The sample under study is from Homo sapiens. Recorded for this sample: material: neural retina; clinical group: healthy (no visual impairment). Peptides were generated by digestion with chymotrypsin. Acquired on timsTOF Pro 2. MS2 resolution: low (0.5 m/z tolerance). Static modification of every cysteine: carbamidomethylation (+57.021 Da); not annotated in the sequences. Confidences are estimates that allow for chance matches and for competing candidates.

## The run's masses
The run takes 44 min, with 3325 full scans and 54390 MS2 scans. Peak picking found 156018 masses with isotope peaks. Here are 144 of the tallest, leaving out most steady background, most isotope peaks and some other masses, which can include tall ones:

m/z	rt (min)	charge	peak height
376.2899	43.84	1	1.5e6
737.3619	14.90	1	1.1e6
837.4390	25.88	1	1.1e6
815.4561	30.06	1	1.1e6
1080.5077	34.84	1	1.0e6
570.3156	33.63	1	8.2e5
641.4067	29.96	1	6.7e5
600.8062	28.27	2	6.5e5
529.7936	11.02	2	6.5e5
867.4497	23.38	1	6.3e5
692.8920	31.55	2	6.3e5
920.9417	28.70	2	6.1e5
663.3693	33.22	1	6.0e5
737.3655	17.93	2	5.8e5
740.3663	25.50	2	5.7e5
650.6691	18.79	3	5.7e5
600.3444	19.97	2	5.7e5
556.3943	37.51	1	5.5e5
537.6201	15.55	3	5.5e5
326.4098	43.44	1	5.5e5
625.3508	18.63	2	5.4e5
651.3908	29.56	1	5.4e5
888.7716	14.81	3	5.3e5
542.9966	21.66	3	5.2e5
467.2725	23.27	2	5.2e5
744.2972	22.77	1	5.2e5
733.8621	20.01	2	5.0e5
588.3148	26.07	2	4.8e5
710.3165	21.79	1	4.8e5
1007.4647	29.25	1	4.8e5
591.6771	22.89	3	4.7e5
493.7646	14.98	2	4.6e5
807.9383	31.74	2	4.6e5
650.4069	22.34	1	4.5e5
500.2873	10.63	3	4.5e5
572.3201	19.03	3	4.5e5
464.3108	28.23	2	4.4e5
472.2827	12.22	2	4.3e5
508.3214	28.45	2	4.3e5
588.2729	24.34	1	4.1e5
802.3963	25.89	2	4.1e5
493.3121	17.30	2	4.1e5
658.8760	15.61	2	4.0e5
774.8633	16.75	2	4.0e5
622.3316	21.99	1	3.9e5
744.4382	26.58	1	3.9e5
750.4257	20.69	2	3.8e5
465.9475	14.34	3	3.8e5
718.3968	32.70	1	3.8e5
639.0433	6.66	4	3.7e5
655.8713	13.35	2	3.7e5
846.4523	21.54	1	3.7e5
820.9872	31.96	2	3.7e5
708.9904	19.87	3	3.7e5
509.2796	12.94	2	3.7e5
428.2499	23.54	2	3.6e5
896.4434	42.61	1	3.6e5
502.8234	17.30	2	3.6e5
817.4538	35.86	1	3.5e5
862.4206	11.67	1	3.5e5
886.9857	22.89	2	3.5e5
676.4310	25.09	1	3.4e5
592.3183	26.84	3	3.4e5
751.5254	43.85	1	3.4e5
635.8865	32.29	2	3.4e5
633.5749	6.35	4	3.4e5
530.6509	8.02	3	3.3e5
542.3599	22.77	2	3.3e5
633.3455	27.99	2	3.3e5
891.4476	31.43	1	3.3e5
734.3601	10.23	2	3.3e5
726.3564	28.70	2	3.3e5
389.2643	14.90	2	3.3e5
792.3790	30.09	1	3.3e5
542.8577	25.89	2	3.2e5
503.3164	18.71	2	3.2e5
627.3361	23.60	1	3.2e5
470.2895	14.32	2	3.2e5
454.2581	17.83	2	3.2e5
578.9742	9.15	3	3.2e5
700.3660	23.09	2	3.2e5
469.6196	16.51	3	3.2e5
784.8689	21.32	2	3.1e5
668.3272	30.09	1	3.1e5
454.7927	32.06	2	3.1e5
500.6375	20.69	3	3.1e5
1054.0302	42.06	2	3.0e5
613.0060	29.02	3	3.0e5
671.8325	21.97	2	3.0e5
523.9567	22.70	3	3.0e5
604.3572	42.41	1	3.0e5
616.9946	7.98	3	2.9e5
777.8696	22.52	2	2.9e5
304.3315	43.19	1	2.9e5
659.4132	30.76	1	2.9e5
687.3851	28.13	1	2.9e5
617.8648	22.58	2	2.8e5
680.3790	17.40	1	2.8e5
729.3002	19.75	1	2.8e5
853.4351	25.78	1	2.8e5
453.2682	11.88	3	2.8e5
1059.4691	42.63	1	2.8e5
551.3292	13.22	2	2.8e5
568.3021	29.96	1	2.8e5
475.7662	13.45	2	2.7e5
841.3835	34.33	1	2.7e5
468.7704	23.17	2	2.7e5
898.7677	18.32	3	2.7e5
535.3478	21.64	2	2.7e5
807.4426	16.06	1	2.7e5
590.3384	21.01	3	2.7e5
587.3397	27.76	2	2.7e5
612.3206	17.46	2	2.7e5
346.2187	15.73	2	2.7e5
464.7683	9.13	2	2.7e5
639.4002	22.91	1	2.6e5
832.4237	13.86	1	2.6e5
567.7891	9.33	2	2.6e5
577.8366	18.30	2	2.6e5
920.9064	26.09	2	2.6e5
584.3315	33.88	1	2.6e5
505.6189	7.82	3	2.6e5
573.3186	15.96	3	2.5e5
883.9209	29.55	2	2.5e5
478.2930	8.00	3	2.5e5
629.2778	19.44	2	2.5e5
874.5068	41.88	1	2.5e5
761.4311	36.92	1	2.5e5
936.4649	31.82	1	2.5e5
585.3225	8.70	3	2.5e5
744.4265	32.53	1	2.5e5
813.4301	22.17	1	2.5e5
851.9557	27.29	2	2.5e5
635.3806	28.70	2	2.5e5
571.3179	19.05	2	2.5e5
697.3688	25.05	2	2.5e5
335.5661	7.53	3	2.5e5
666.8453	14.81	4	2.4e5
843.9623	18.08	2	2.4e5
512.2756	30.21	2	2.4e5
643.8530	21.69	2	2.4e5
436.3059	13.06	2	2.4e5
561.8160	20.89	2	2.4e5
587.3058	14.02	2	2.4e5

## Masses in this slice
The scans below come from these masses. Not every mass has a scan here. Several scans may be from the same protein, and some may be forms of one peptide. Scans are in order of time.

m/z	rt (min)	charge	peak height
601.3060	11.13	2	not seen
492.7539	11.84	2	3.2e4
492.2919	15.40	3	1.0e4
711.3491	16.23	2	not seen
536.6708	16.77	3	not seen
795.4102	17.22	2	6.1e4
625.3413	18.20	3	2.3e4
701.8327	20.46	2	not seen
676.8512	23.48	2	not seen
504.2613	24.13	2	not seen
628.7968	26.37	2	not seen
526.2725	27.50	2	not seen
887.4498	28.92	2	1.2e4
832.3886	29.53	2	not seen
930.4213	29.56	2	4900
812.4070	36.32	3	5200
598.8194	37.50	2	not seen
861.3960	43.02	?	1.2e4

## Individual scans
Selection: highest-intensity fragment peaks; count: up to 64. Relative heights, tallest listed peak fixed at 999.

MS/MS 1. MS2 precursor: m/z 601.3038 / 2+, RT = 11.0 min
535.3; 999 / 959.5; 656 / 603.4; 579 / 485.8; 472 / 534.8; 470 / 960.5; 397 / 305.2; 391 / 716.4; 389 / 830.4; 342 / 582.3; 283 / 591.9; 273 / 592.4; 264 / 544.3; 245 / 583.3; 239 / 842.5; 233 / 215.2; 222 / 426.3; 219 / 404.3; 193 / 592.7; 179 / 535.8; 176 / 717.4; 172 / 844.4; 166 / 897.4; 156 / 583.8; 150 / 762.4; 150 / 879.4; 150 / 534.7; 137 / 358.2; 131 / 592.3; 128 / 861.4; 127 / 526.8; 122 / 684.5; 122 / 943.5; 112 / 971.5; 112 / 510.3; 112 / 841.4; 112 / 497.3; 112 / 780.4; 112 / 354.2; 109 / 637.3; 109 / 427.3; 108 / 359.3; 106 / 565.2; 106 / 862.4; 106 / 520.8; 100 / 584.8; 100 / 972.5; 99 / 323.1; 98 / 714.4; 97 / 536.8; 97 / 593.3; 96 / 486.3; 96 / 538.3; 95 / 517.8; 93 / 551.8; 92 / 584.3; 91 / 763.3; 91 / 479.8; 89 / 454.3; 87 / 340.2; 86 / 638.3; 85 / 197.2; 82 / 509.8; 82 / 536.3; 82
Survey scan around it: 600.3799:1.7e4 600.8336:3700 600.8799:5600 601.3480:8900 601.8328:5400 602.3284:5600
Peak annotations:
- 305.2: y3 +KAS
- 404.3: y4 +V
- 716.4: y7 +NPT
- 830.4: y8 +N
- 959.5: y9 +E
- 486.3: b4
- 897.4: b8
- 354.2: b3-H2O
- 582.3: b5-H2O
- 780.4: b7-H2O
- 879.4: b8-H2O
- 215.2: a2
- 592.4: prec-H2O²⁺
- 717.4: y7 M+1
- 960.5: y9 M+1
Likeliest peptide: EIENNPTVKAS
ID confidence: 99%
Protein: Hepatoma-derived growth factor (HDGF, P51858)

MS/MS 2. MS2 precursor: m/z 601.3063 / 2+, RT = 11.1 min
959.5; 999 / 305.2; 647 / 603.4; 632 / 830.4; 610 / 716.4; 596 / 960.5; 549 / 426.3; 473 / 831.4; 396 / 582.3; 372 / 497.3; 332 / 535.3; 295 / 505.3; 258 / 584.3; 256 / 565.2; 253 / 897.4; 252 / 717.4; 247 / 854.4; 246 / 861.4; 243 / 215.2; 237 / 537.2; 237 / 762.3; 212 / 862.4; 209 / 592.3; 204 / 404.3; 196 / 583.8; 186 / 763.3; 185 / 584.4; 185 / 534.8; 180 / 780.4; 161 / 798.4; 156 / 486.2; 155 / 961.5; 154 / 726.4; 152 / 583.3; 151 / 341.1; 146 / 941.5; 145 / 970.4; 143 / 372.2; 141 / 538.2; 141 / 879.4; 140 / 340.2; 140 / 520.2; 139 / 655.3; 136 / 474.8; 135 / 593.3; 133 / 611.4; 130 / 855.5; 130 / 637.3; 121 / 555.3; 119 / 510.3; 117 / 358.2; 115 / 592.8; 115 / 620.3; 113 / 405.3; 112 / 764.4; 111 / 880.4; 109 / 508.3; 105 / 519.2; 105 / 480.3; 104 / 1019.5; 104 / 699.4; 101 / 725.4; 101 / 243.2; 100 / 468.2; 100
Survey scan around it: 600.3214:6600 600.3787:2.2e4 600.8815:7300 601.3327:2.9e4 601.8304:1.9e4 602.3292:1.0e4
The same precursor as scan 1 and at about the same time. The peaks in common include that scan's b4, b8, y3, y4, y7, y8 and y9.
Peak annotations:
- 305.2: y3 +KAS
- 404.3: y4 +V
- 505.3: y5 +T
- 716.4: y7 +NP
- 830.4: y8 +N
- 959.5: y9 +E
- 480.3: y9²⁺
- 243.2: b2 +EI
- 372.2: b3 +E
- 486.2: b4 +N
- 798.4: b7 +NPT
- 897.4: b8 +V
- 584.3: y6-H2O
- 699.4: y7-NH3
- 941.5: y9-H2O
- 468.2: b4-H2O
- 582.3: b5-H2O
- 780.4: b7-H2O
- 879.4: b8-H2O
- 215.2: a2
- 592.3: prec-H2O²⁺
- 717.4: y7 M+1
- 831.4: y8 M+1
- 960.5: y9 M+1
Likeliest peptide: EIENNPTVKAS
ID confidence: 99%
Protein: Hepatoma-derived growth factor (HDGF, P51858)

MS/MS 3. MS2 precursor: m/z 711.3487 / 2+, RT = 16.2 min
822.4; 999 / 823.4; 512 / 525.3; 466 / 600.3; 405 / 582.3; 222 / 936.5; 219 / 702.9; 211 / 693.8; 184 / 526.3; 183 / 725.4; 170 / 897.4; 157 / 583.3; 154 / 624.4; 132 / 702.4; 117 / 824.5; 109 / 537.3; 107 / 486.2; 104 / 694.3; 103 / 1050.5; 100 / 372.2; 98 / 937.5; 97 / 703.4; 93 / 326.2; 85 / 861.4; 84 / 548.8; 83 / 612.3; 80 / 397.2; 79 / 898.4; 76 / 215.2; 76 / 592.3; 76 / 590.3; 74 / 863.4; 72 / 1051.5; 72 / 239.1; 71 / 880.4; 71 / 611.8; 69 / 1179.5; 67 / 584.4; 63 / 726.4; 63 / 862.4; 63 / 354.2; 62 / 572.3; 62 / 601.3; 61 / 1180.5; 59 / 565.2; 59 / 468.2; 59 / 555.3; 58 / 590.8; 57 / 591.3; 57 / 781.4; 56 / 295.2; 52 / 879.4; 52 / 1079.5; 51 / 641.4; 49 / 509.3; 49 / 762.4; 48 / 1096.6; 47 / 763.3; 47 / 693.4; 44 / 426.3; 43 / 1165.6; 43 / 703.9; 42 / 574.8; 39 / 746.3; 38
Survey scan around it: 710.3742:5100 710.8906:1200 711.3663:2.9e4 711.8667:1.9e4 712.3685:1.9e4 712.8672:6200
Relative to scan 2, this peptide measures about 220.08 Da heavier. Shared peaks include scan 2's b3, b4 and b8. Moved by the same mass: scan 2's y3 to 525.3 (y5 here), y4 to 624.4 (y6 here), y5 to 725.4 (y7 here), y7 to 936.5 (y9 here), y8 to 1050.5 (y10 here).
Peak annotations:
- 239.1: y2 +GY
- 326.2: y3 +S
- 397.2: y4 +A
- 525.3: y5 +K
- 624.4: y6 +V
- 725.4: y7 +T
- 822.4: y8 +P
- 936.5: y9 +N
- 1050.5: y10 +N
- 1179.5: y11 +E
- 590.3: y11²⁺
- 372.2: b3 +EIE
- 486.2: b4 +N
- 600.3: b5 +N
- 897.4: b8 +PTV
- 1096.6: b10 +KA
- 548.8: b10²⁺
- 354.2: b3-H2O
- 468.2: b4-H2O
- 582.3: b5-H2O
- 781.4: b7-NH3
- 879.4: b8-H2O
- 880.4: b8-NH3
- 1079.5: b10-NH3
- 1165.6: b11-H2O
- 215.2: a2
- 572.3: a5
- 702.4: prec-H2O²⁺
- 526.3: y5 M+1
- 601.3: b5 M+1
- 726.4: y7 M+1
- 823.4: y8 M+1
- 898.4: b8 M+1
- 937.5: y9 M+1
- 1051.5: y10 M+1
- 1180.5: y11 M+1
Likeliest peptide: EIENNPTVKASGY
ID confidence: 99%
Protein: Hepatoma-derived growth factor (HDGF, P51858)

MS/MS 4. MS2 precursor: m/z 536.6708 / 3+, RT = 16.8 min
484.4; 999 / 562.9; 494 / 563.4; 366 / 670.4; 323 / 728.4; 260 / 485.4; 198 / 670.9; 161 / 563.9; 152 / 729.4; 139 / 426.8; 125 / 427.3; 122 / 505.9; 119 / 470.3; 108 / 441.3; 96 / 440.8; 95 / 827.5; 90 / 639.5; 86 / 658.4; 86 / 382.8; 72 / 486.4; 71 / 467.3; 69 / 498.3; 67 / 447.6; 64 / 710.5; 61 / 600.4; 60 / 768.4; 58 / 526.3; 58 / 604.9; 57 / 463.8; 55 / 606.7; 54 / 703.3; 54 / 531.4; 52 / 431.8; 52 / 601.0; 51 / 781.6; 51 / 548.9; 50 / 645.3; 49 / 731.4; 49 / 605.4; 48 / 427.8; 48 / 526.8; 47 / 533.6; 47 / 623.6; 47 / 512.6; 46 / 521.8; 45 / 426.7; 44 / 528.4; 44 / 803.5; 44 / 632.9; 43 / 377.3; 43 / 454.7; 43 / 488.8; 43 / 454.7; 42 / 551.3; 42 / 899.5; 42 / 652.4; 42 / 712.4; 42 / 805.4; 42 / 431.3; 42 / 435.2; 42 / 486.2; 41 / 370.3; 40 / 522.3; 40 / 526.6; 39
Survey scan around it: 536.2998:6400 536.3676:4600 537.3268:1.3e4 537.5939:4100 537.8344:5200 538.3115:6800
Peak annotations:
- 484.4: y4
- 728.4: y6 +ED
- 827.5: y7 +V
- 639.5: b5
- 710.5: b6 +A
- 781.6: b7 +A
- 562.9: b10²⁺ +VED
- 440.8: b8²⁺ or y8-H2O²⁺
- 729.4: y6 M+1
Likeliest peptide: LRKIKAAVEDPRVL
ID confidence: 99%
Protein: Dihydrolipoyllysine-residue succinyltransferase component of 2-oxoglutarate dehydrogenase complex, mitochondrial (DLST, P36957)

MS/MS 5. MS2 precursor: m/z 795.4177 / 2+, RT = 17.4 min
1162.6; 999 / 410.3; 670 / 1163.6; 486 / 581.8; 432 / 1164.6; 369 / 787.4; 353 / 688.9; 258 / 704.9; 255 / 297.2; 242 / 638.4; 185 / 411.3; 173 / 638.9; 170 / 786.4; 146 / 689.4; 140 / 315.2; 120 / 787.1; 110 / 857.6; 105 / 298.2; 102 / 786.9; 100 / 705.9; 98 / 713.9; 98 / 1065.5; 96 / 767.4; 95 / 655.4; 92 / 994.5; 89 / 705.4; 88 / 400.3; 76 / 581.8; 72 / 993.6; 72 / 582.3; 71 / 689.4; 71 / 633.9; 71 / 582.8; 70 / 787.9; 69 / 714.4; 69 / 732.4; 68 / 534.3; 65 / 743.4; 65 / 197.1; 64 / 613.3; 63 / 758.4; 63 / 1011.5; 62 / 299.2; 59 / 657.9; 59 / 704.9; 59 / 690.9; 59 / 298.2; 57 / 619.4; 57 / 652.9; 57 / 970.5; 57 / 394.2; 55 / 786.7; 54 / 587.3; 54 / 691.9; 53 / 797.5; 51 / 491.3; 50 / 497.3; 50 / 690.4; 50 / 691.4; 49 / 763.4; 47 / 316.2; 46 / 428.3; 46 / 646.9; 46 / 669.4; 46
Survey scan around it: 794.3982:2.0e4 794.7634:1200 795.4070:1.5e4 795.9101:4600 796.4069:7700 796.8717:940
Peak annotations:
- 994.5: y8
- 1065.5: y9 +A
- 1162.6: y10 +P
- 581.8: y10²⁺
- 638.4: y11²⁺ +L
- 688.9: y12²⁺ +T
- 315.2: b3 +NVT
- 428.3: b4 +L
- 655.4: b12²⁺
- 704.9: b13²⁺ +V
- 197.1: b2-NH3
- 297.2: b3-H2O
- 410.3: b4-H2O
- 400.3: a4
- 497.3: a5
- 786.4: prec-H2O²⁺
- 1163.6: y10 M+1
Likeliest peptide: NVTLPAGEQRKDVY
ID confidence: 99%
Protein: Lamina-associated polypeptide 2, isoform alpha (TMPO, P42166)

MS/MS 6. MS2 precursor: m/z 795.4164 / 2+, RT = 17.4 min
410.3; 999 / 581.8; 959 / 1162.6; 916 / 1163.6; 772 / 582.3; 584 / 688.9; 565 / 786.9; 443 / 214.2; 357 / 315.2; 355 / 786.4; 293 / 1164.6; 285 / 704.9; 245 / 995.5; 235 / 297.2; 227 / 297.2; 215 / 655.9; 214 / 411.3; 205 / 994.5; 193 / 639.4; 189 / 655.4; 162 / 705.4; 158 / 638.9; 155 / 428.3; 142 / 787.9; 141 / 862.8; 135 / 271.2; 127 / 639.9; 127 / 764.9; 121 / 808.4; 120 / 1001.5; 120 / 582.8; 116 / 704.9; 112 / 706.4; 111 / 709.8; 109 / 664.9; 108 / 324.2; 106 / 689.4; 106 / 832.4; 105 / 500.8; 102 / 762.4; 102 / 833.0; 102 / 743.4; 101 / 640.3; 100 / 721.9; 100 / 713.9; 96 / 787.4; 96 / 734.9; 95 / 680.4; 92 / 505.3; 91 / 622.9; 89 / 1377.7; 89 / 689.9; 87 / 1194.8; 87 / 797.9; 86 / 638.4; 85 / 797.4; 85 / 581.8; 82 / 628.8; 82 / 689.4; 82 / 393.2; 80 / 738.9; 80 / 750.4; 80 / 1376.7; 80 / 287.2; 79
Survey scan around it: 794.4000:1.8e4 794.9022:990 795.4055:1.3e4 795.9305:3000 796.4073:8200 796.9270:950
Same precursor as scan 5 and at about the same time. Shared peaks include scan 5's b3, b4, b13²⁺, y8, y10, y10²⁺, y11²⁺ and y12²⁺.
Peak annotations:
- 680.4: y5
- 808.4: y6 +Q
- 994.5: y8 +GE
- 1162.6: y10 +PA
- 581.8: y10²⁺
- 638.4: y11²⁺ +L
- 1376.7: y12 +T
- 688.9: y12²⁺
- 214.2: b2 +NV
- 315.2: b3 +T
- 428.3: b4 +L
- 1194.8: b11
- 704.9: b13²⁺ +DV
- 297.2: b3-H2O
- 410.3: b4-H2O
- 287.2: a3
- 786.4: prec-H2O²⁺
- 1163.6: y10 M+1
Likeliest peptide: NVTLPAGEQRKDVY
ID confidence: 99%
Protein: Lamina-associated polypeptide 2, isoform alpha (TMPO, P42166)

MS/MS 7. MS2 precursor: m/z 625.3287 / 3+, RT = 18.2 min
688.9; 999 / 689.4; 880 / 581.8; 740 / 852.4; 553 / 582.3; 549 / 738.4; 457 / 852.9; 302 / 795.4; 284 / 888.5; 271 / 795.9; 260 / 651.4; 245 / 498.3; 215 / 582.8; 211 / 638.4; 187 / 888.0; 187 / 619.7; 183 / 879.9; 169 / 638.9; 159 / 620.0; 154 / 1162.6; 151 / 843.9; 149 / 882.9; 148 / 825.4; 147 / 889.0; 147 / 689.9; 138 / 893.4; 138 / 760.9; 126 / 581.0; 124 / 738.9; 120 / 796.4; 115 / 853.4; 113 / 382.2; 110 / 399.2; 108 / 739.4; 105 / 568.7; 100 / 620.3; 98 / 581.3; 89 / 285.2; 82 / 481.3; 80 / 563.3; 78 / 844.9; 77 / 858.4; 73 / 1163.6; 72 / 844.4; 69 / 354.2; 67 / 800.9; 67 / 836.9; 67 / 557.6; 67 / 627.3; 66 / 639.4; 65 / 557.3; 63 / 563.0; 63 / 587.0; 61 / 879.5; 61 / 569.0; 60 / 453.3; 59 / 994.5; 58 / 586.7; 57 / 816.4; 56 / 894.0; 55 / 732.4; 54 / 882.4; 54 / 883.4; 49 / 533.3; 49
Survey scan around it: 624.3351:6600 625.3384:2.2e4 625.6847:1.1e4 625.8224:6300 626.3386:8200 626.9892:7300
Relative to scan 5, the neutral mass is about 284.14 Da heavier. Recurring here: that scan's y8, y10, y10²⁺, y11²⁺ and y12²⁺.
Peak annotations:
- 994.5: y8
- 533.3: y9²⁺ +A
- 1162.6: y10 +P
- 581.8: y10²⁺
- 638.4: y11²⁺ +L
- 688.9: y12²⁺ +T
- 738.4: y13²⁺ +V
- 795.4: y14²⁺ +N
- 852.4: y15²⁺ +N
- 888.0: y16²⁺ +A
- 285.2: b3 +VAN
- 399.2: b4 +N
- 498.3: b5 +V
- 382.2: b4-NH3
- 481.3: b5-NH3
- 581.3: b6-H2O
- 619.7: prec-H2O³⁺
- 1163.6: y10 M+1
Likeliest peptide: VANNVTLPAGEQRKDVY
ID confidence: 99%
Protein: Lamina-associated polypeptide 2, isoform alpha (TMPO, P42166)

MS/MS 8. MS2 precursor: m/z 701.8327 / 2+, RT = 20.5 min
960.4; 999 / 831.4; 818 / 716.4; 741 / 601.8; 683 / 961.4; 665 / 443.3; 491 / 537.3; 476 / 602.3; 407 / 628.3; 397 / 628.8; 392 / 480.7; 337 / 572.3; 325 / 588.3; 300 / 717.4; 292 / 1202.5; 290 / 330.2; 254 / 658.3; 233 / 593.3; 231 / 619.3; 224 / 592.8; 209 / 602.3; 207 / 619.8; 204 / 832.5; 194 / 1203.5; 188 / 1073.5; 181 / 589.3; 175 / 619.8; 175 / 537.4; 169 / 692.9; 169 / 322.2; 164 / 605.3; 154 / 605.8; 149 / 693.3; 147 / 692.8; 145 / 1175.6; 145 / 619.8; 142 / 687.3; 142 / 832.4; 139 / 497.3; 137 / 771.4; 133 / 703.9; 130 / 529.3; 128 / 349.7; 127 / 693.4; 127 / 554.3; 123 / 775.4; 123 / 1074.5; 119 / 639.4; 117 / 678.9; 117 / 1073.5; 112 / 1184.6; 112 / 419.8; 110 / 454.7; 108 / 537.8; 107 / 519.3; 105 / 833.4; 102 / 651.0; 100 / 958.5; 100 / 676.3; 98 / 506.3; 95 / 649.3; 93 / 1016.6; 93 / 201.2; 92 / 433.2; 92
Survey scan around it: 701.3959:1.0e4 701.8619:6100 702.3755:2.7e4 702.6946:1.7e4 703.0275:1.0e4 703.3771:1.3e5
Peak annotations:
- 588.3: y4
- 716.4: y5 +Q
- 831.4: y6 +D
- 960.4: y7 +E
- 480.7: y7²⁺
- 1073.5: y8 +L
- 537.3: y8²⁺
- 1202.5: y9 +E
- 601.8: y9²⁺
- 658.3: y10²⁺ +L
- 201.2: b2 +SL
- 330.2: b3 +E
- 443.3: b4 +L
- 572.3: b5 +E
- 687.3: b6 +D
- 1184.6: y9-H2O
- 554.3: b5-H2O
- 692.9: prec-H2O²⁺
- 717.4: y5 M+1
- 832.4: y6 M+1
- 961.4: y7 M+1
- 1074.5: y8 M+1
- 1203.5: y9 M+1
Likeliest peptide: SLELEDQERHF
ID confidence: 99%
Protein: Nuclear pore glycoprotein p62 (NUP62, P37198)

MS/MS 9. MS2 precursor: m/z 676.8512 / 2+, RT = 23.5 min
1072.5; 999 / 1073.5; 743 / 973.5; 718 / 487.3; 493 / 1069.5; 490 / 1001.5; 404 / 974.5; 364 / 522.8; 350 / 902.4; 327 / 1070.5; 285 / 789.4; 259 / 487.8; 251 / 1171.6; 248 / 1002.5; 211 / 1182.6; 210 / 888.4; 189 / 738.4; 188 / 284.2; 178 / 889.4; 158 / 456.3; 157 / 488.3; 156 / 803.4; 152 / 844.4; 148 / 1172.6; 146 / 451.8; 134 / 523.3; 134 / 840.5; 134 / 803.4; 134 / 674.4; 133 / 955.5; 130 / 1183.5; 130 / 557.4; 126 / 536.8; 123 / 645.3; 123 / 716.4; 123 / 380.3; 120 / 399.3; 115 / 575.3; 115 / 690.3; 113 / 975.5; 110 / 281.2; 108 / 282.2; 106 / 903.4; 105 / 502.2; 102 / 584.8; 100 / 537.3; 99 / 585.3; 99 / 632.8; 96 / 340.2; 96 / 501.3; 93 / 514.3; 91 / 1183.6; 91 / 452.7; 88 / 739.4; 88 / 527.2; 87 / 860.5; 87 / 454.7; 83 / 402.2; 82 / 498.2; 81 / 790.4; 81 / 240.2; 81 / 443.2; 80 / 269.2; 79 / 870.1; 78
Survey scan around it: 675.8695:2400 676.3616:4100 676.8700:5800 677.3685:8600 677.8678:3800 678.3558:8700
Peak annotations:
- 281.2: y2 +VY
- 380.3: y3 +V
- 738.4: y6 +TKE
- 1069.5: y9 +DDT
- 1182.6: y10 +I
- 284.2: b3 +AVI
- 399.3: b4 +D
- 514.3: b5 +D
- 716.4: b7 +TT
- 844.4: b8 +K
- 973.5: b9 +E
- 487.3: b9²⁺
- 1072.5: b10 +V
- 1171.6: b11 +V
- 955.5: b9-H2O
- 739.4: y6 M+1
- 974.5: b9 M+1
- 1070.5: y9 M+1
- 1073.5: b10 M+1
- 1172.6: b11 M+1
- 1183.5: y10 M+1
Likeliest peptide: AVIDDTTKEVVY
ID confidence: 99%
Protein: Dihydrolipoyllysine-residue succinyltransferase component of 2-oxoglutarate dehydrogenase complex, mitochondrial (DLST, P36957)

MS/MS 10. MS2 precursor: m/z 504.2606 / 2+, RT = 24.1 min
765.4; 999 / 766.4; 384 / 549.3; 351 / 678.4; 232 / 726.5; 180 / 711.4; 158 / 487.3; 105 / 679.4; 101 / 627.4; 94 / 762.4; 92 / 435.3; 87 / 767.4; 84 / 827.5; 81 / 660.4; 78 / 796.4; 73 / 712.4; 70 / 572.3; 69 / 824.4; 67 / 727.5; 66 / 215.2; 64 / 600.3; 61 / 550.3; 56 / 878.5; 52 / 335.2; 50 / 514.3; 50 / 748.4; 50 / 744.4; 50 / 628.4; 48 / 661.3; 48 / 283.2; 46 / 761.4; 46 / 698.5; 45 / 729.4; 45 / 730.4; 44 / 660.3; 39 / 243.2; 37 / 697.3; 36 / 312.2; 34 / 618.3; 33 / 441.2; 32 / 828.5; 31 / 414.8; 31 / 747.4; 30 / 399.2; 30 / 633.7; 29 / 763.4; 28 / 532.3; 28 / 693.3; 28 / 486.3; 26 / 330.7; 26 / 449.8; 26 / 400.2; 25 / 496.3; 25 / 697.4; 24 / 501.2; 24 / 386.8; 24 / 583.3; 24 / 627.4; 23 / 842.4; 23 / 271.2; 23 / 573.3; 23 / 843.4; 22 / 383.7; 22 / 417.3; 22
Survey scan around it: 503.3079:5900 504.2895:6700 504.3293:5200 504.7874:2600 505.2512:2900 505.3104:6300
Peak annotations:
- 435.3: y3 +RIF
- 549.3: y4 +N
- 678.4: y5 +E
- 765.4: y6 +S
- 878.5: y7 +L
- 243.2: b2 +EL
- 729.4: b6
- 842.4: b7 +I
- 417.3: y3-H2O
- 532.3: y4-NH3
- 660.4: y5-H2O
- 747.4: y6-H2O
- 748.4: y6-NH3
- 312.2: b3-H2O
- 441.2: b4-H2O
- 711.4: b6-H2O
- 824.4: b7-H2O
- 215.2: a2
- 550.3: y4 M+1
- 679.4: y5 M+1
- 766.4: y6 M+1
Likeliest peptide: ELSENRIF
ID confidence: 99%
Protein: Acidic leucine-rich nuclear phosphoprotein 32 family member B (ANP32B, Q92688)

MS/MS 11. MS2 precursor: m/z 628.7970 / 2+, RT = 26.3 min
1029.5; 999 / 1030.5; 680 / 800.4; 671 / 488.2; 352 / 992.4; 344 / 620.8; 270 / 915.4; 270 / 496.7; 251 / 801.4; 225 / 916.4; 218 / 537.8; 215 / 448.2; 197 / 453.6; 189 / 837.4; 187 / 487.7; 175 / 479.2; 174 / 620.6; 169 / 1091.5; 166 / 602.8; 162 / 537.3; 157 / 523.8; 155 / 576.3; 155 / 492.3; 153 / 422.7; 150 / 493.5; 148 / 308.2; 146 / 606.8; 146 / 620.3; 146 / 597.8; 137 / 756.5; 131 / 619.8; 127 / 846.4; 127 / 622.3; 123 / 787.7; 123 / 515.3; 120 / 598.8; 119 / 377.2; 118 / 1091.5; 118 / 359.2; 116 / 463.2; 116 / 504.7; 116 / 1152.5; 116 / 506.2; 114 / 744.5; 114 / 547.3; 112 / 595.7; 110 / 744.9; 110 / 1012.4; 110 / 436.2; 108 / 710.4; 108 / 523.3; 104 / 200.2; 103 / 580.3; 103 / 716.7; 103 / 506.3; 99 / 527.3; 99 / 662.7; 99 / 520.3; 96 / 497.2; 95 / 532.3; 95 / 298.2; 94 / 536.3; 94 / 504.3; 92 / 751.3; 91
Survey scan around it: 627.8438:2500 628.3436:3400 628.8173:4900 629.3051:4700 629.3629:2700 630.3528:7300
Peak annotations:
- 800.4: y6
- 915.4: y7 +D
- 1029.5: y8 +N
- 515.3: y8²⁺
- 992.4: b8
- 1091.5: b9 +V
- 463.2: y4-H2O
- 1012.4: y8-NH3
- 200.2: a2
- 619.8: prec-H2O²⁺
- 801.4: y6 M+1
- 1030.5: y8 M+1
Likeliest peptide: NLNDYRESVF
ID confidence: 99%
Protein: Acidic leucine-rich nuclear phosphoprotein 32 family member B (ANP32B, Q92688)

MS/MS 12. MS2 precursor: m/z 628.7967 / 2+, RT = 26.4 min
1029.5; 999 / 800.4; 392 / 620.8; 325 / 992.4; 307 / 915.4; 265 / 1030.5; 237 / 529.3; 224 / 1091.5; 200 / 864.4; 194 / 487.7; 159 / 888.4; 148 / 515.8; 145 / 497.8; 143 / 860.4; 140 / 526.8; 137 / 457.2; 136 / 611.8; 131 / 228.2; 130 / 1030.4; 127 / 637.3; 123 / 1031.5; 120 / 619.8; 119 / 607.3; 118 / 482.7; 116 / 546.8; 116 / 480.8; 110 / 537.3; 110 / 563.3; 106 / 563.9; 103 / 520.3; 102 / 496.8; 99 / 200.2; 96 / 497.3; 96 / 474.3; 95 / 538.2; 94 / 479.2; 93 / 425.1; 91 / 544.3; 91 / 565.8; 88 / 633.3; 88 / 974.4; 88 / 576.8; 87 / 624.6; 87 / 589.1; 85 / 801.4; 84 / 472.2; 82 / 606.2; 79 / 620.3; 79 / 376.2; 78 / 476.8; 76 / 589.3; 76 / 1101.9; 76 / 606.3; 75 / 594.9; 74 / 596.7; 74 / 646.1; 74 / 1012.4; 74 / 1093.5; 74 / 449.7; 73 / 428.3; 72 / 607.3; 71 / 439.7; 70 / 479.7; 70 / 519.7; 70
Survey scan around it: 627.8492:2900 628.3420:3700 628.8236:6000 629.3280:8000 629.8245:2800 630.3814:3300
Same precursor as scan 11 and at about the same time. Recurring here: that scan's b8, b9, y6, y7 and y8.
Peak annotations:
- 637.3: y5
- 800.4: y6 +Y
- 915.4: y7 +D
- 1029.5: y8 +N
- 228.2: b2 +NL
- 457.2: b4 +ND
- 992.4: b8
- 496.8: b8²⁺
- 1091.5: b9 +V
- 1012.4: y8-NH3
- 888.4: b7-NH3
- 974.4: b8-H2O
- 200.2: a2
- 619.8: prec-H2O²⁺
- 801.4: y6 M+1
- 1030.4: y8 M+1
Likeliest peptide: NLNDYRESVF
ID confidence: 99%
Protein: Acidic leucine-rich nuclear phosphoprotein 32 family member B (ANP32B, Q92688)

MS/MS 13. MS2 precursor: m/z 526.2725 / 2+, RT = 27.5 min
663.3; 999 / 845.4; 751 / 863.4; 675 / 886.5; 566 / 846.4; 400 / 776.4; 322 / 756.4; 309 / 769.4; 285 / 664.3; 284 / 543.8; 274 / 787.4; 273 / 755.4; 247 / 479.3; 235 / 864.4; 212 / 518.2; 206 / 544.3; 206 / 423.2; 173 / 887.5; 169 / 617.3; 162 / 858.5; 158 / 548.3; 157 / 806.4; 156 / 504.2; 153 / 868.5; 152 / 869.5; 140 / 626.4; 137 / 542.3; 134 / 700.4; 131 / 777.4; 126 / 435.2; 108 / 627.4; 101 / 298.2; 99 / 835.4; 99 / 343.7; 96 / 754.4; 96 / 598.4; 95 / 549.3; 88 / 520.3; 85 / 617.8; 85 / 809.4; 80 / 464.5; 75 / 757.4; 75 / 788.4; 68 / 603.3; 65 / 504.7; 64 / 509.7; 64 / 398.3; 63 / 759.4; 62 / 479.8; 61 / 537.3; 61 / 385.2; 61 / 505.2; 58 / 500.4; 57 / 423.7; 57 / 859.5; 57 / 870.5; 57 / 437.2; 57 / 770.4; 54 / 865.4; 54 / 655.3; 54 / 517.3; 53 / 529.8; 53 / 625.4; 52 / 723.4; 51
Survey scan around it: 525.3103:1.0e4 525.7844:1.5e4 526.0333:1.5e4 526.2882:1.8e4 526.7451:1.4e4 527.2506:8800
Peak annotations:
- 504.2: y5
- 617.3: y6 +I
- 435.2: b3 +RDY
- 548.3: b4 +I
- 663.3: b5 +D
- 776.4: b6 +I
- 863.4: b7 +S
- 759.4: b6-NH3
- 845.4: b7-H2O
- 520.3: a4
- 835.4: a7
- 517.3: prec-H2O²⁺
- 664.3: b5 M+1
- 777.4: b6 M+1
- 846.4: b7-H2O M+1
- 864.4: b7 M+1
Likeliest peptide: RDYIDISVA
ID confidence: 99%
Protein: Dihydrolipoyllysine-residue succinyltransferase component of 2-oxoglutarate dehydrogenase complex, mitochondrial (DLST, P36957)

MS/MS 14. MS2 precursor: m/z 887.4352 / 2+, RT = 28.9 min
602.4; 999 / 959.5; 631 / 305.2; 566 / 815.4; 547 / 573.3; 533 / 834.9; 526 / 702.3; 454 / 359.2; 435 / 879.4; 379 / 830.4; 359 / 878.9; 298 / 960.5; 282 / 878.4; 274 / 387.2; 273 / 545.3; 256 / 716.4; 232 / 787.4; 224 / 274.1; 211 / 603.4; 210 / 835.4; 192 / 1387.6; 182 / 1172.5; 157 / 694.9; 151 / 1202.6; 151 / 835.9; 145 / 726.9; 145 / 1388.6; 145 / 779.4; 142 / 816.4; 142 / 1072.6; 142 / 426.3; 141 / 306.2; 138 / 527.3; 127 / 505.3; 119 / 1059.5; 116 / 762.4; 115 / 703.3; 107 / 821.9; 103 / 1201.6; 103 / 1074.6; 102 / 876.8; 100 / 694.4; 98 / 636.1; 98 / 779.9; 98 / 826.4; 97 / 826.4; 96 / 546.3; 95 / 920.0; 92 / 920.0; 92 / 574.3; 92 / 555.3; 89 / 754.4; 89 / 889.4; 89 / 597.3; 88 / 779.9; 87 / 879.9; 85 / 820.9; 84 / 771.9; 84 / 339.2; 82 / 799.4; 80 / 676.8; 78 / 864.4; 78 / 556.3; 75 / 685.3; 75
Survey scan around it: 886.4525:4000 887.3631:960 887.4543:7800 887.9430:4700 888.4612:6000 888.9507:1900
Relative to scan 2, the neutral mass is about 572.26 Da heavier. Shared peaks include scan 2's y3, y5, y7, y8 and y9. Shifted by that mass: scan 2's b2 to 815.4 (b7 here).
Peak annotations:
- 305.2: y3 +KAS
- 505.3: y5 +TV
- 602.4: y6 +P
- 716.4: y7 +N
- 830.4: y8 +N
- 959.5: y9 +E
- 1072.6: y10 +I
- 1201.6: y11 +E
- 1387.6: y12 +W
- 694.4: y12²⁺
- 779.4: y14²⁺ +GL
- 274.1: b3 +SEG
- 387.2: b4 +L
- 573.3: b5 +W
- 702.3: b6 +E
- 815.4: b7 +I
- 1172.5: b10 +ENN
- 799.4: b14²⁺
- 555.3: b5-H2O
- 359.2: a4
- 545.3: a5
- 787.4: a7
- 834.9: b15²⁺ or y15-H2O²⁺
- 878.4: prec-H2O²⁺
- 574.3: b5 M+1
- 603.4: y6 M+1
- 703.3: b6 M+1
- 816.4: b7 M+1
- 960.5: y9 M+1
- 1388.6: y12 M+1
Likeliest peptide: SEGLWEIENNPTVKAS
ID confidence: 99%
Protein: Hepatoma-derived growth factor (HDGF, P51858)

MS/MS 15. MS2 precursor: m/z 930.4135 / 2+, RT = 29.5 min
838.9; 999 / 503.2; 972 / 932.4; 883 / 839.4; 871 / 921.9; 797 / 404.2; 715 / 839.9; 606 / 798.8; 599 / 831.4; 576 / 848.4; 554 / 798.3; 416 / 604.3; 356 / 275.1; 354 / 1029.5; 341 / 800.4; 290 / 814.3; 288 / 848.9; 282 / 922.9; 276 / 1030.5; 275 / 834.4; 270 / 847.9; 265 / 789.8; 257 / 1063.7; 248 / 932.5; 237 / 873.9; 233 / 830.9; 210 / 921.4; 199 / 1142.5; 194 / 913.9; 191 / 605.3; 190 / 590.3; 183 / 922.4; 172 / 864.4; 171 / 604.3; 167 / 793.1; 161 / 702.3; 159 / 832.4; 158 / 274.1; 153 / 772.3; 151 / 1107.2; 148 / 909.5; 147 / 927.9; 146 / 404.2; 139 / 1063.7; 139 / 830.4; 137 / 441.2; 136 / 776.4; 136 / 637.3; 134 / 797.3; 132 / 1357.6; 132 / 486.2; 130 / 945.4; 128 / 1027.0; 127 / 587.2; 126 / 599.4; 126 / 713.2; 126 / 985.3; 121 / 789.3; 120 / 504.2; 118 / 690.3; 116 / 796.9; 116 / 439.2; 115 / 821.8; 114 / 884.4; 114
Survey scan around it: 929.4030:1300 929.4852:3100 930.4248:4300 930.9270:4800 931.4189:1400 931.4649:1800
Relative to scan 12, the neutral mass is about 603.23 Da heavier. The peaks in common include that scan's y5, y6 and y8. Moved by the same mass, divided by the ion's charge: that scan's b2 to 831.4 (b7 here), b8²⁺ to 798.3 (b13²⁺ here).
Peak annotations:
- 637.3: y5
- 800.4: y6 +Y
- 1029.5: y8 +ND
- 1142.5: y9 +L
- 1357.6: y11 +TN
- 275.1: b2 +NC
- 404.2: b3 +E
- 503.2: b4 +V
- 604.3: b5 +T
- 831.4: b7 +NL
- 945.4: b8 +N
- 798.3: b13²⁺
- 486.2: b4-NH3
- 587.2: b5-NH3
- 814.3: b7-NH3
- 690.3: a6
- 921.9: prec-H2O²⁺
- 504.2: b4 M+1
- 832.4: b7 M+1
- 1030.5: y8 M+1
Likeliest peptide: NCEVTNLNDYRESVF
ID confidence: 99%
Protein: Acidic leucine-rich nuclear phosphoprotein 32 family member B (ANP32B, Q92688)

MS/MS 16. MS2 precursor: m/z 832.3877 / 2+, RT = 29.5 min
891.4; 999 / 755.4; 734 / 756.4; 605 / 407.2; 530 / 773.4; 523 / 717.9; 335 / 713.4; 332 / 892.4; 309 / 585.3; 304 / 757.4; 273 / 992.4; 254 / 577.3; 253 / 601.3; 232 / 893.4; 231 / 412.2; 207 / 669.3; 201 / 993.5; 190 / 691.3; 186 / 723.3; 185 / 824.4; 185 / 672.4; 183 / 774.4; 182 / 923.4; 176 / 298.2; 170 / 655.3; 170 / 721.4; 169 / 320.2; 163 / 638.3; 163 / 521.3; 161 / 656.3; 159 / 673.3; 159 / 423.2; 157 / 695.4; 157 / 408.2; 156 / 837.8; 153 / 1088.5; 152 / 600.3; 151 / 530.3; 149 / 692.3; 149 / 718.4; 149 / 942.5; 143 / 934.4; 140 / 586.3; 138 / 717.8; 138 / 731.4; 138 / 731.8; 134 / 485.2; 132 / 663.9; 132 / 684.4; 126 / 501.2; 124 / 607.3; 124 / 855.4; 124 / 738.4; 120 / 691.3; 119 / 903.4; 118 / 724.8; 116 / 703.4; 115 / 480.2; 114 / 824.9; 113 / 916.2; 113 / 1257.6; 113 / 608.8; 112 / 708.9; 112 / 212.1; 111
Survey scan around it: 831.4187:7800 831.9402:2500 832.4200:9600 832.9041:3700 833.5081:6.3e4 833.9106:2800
Peak annotations:
- 407.2: y4
- 521.3: y5 +N
- 723.3: y7 +MA
- 891.4: y9 +PA
- 992.4: y10 +T
- 530.3: b5
- 601.3: b6 +A
- 672.4: b7 +A
- 773.4: b8 +T
- 1257.6: b13
- 298.2: b3-NH3
- 412.2: b4-NH3
- 655.3: b7-NH3
- 755.4: b8-H2O
- 923.4: b10-H2O
- 408.2: y4 M+1
- 774.4: b8 M+1
- 892.4: y9 M+1
- 993.5: y10 M+1
Likeliest peptide: NLSNTAATPAMANPSGF
ID confidence: 90%
Protein: Nuclear pore glycoprotein p62 (NUP62, P37198)

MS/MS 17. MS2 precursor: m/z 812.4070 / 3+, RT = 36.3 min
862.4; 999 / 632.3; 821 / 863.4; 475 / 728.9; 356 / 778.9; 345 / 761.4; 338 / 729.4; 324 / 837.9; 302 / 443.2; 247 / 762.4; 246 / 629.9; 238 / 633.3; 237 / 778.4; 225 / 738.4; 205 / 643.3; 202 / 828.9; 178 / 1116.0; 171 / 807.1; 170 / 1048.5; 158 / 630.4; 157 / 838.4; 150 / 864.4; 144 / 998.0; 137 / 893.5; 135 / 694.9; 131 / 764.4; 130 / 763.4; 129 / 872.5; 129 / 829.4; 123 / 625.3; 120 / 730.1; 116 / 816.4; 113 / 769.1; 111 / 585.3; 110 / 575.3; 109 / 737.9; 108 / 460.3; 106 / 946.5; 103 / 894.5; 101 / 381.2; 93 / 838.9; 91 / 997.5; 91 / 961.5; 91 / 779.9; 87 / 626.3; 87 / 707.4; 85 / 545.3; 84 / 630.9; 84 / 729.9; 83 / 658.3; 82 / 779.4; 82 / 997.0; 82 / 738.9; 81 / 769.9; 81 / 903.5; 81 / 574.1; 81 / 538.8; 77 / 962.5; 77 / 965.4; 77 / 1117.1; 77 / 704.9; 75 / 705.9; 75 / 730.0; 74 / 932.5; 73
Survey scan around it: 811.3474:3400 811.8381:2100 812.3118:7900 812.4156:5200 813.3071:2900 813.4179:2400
Peak annotations:
- 460.3: y3 +VRW
- 575.3: y4 +D
- 632.3: y5 +G
- 761.4: y6 +E
- 381.2: y6²⁺
- 862.4: y7 +T
- 961.5: y8 +V
- 1048.5: y9 +S
- 946.5: y17²⁺
- 997.5: y18²⁺ +T
- 443.2: b4
- 643.3: b6 +TV
- 872.5: b8 +KT
- 629.9: b12²⁺
- 737.9: b14²⁺ +ES
- 837.9: b16²⁺ +VT
- 1116.0: b21²⁺
- 585.3: b11-H2O²⁺
- 728.9: b14-H2O²⁺
- 778.4: b15-H2O²⁺
- 633.3: y5 M+1
- 863.4: y7 M+1
Likeliest peptide: DDLVTVKTPAFAESVTEGDVRW
ID confidence: 99%
Protein: Dihydrolipoyllysine-residue succinyltransferase component of 2-oxoglutarate dehydrogenase complex, mitochondrial (DLST, P36957)

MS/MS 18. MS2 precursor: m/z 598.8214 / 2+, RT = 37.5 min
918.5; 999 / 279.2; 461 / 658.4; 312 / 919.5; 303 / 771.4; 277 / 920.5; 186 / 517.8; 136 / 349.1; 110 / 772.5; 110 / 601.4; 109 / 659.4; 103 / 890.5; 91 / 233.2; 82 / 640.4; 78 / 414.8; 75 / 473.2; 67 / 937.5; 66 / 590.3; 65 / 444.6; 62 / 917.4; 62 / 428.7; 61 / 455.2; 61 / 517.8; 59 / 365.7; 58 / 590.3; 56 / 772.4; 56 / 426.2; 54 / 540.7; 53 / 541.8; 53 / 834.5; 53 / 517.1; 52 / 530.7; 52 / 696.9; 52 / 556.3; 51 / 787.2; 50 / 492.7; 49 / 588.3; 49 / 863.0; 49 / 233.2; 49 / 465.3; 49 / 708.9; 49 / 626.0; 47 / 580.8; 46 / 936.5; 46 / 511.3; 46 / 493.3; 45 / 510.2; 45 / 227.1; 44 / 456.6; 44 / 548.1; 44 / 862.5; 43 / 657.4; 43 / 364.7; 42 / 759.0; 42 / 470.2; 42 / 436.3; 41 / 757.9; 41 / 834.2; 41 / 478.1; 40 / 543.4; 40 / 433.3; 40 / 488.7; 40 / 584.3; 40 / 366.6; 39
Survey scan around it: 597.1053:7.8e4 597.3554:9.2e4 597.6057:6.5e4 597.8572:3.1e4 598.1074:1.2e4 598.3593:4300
Peak annotations:
- 279.2: y2 +PY
- 426.2: y3 +F
- 936.5: y8
- 543.4: b5
- 658.4: b6 +D
- 771.4: b7 +I
- 918.5: b8 +F
- 862.5: y7-NH3
- 640.4: b6-H2O
- 233.2: a2
- 890.5: a8
- 659.4: b6 M+1
- 772.4: b7 M+1
- 919.5: b8 M+1
Likeliest peptide: FLGPKDIFPY
ID confidence: 50%
Not ruled out: FLGPKDLFPY [50%]
The sequence fits with Ile and with Leu.
Protein: Hepatoma-derived growth factor (HDGF, P51858) (or a close relative)

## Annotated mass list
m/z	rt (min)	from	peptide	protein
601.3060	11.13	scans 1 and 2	EIENNPTVKAS	HDGF
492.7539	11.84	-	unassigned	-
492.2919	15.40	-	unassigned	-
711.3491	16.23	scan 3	EIENNPTVKASGY	HDGF
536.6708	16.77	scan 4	LRKIKAAVEDPRVL	DLST
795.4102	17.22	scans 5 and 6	NVTLPAGEQRKDVY	TMPO
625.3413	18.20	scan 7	VANNVTLPAGEQRKDVY	TMPO
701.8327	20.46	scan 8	SLELEDQERHF	NUP62
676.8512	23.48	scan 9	AVIDDTTKEVVY	DLST
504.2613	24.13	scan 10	ELSENRIF	ANP32B
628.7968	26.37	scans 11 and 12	NLNDYRESVF	ANP32B
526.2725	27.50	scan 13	RDYIDISVA	DLST
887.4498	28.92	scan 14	SEGLWEIENNPTVKAS	HDGF
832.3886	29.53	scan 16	NLSNTAATPAMANPSGF	NUP62
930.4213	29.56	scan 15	NCEVTNLNDYRESVF	ANP32B
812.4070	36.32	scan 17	DDLVTVKTPAFAESVTEGDVRW	DLST
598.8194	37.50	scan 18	FLGPKDIFPY (I or L uncertain)	HDGF (or a close relative)
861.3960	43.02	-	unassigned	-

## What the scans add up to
- Scans 1, 2, 3, 14 and 18: 4 peptides of Hepatoma-derived growth factor (HDGF, P51858). These scans cover residues 57-66 and 83-100 of its 240 residues. 1 of the peptides could also come from a close relative.
- Scans 4, 9, 13 and 17: 4 peptides of Dihydrolipoyllysine-residue succinyltransferase component of 2-oxoglutarate dehydrogenase complex, mitochondrial (DLST, P36957). These scans cover residues 68-89, 300-320 and 436-449 of its 453 residues.
- Scans 5, 6 and 7: 2 peptides of Lamina-associated polypeptide 2, isoform alpha (TMPO, P42166). These scans cover residues 21-37 of its 694 residues.
- Scans 8 and 16: 2 peptides of Nuclear pore glycoprotein p62 (NUP62, P37198). These scans cover residues 98-114 and 341-351 of its 522 residues.
- Scans 10, 11, 12 and 15: 3 peptides of Acidic leucine-rich nuclear phosphoprotein 32 family member B (ANP32B, Q92688). These scans cover residues 70-77 and 122-136 of its 251 residues.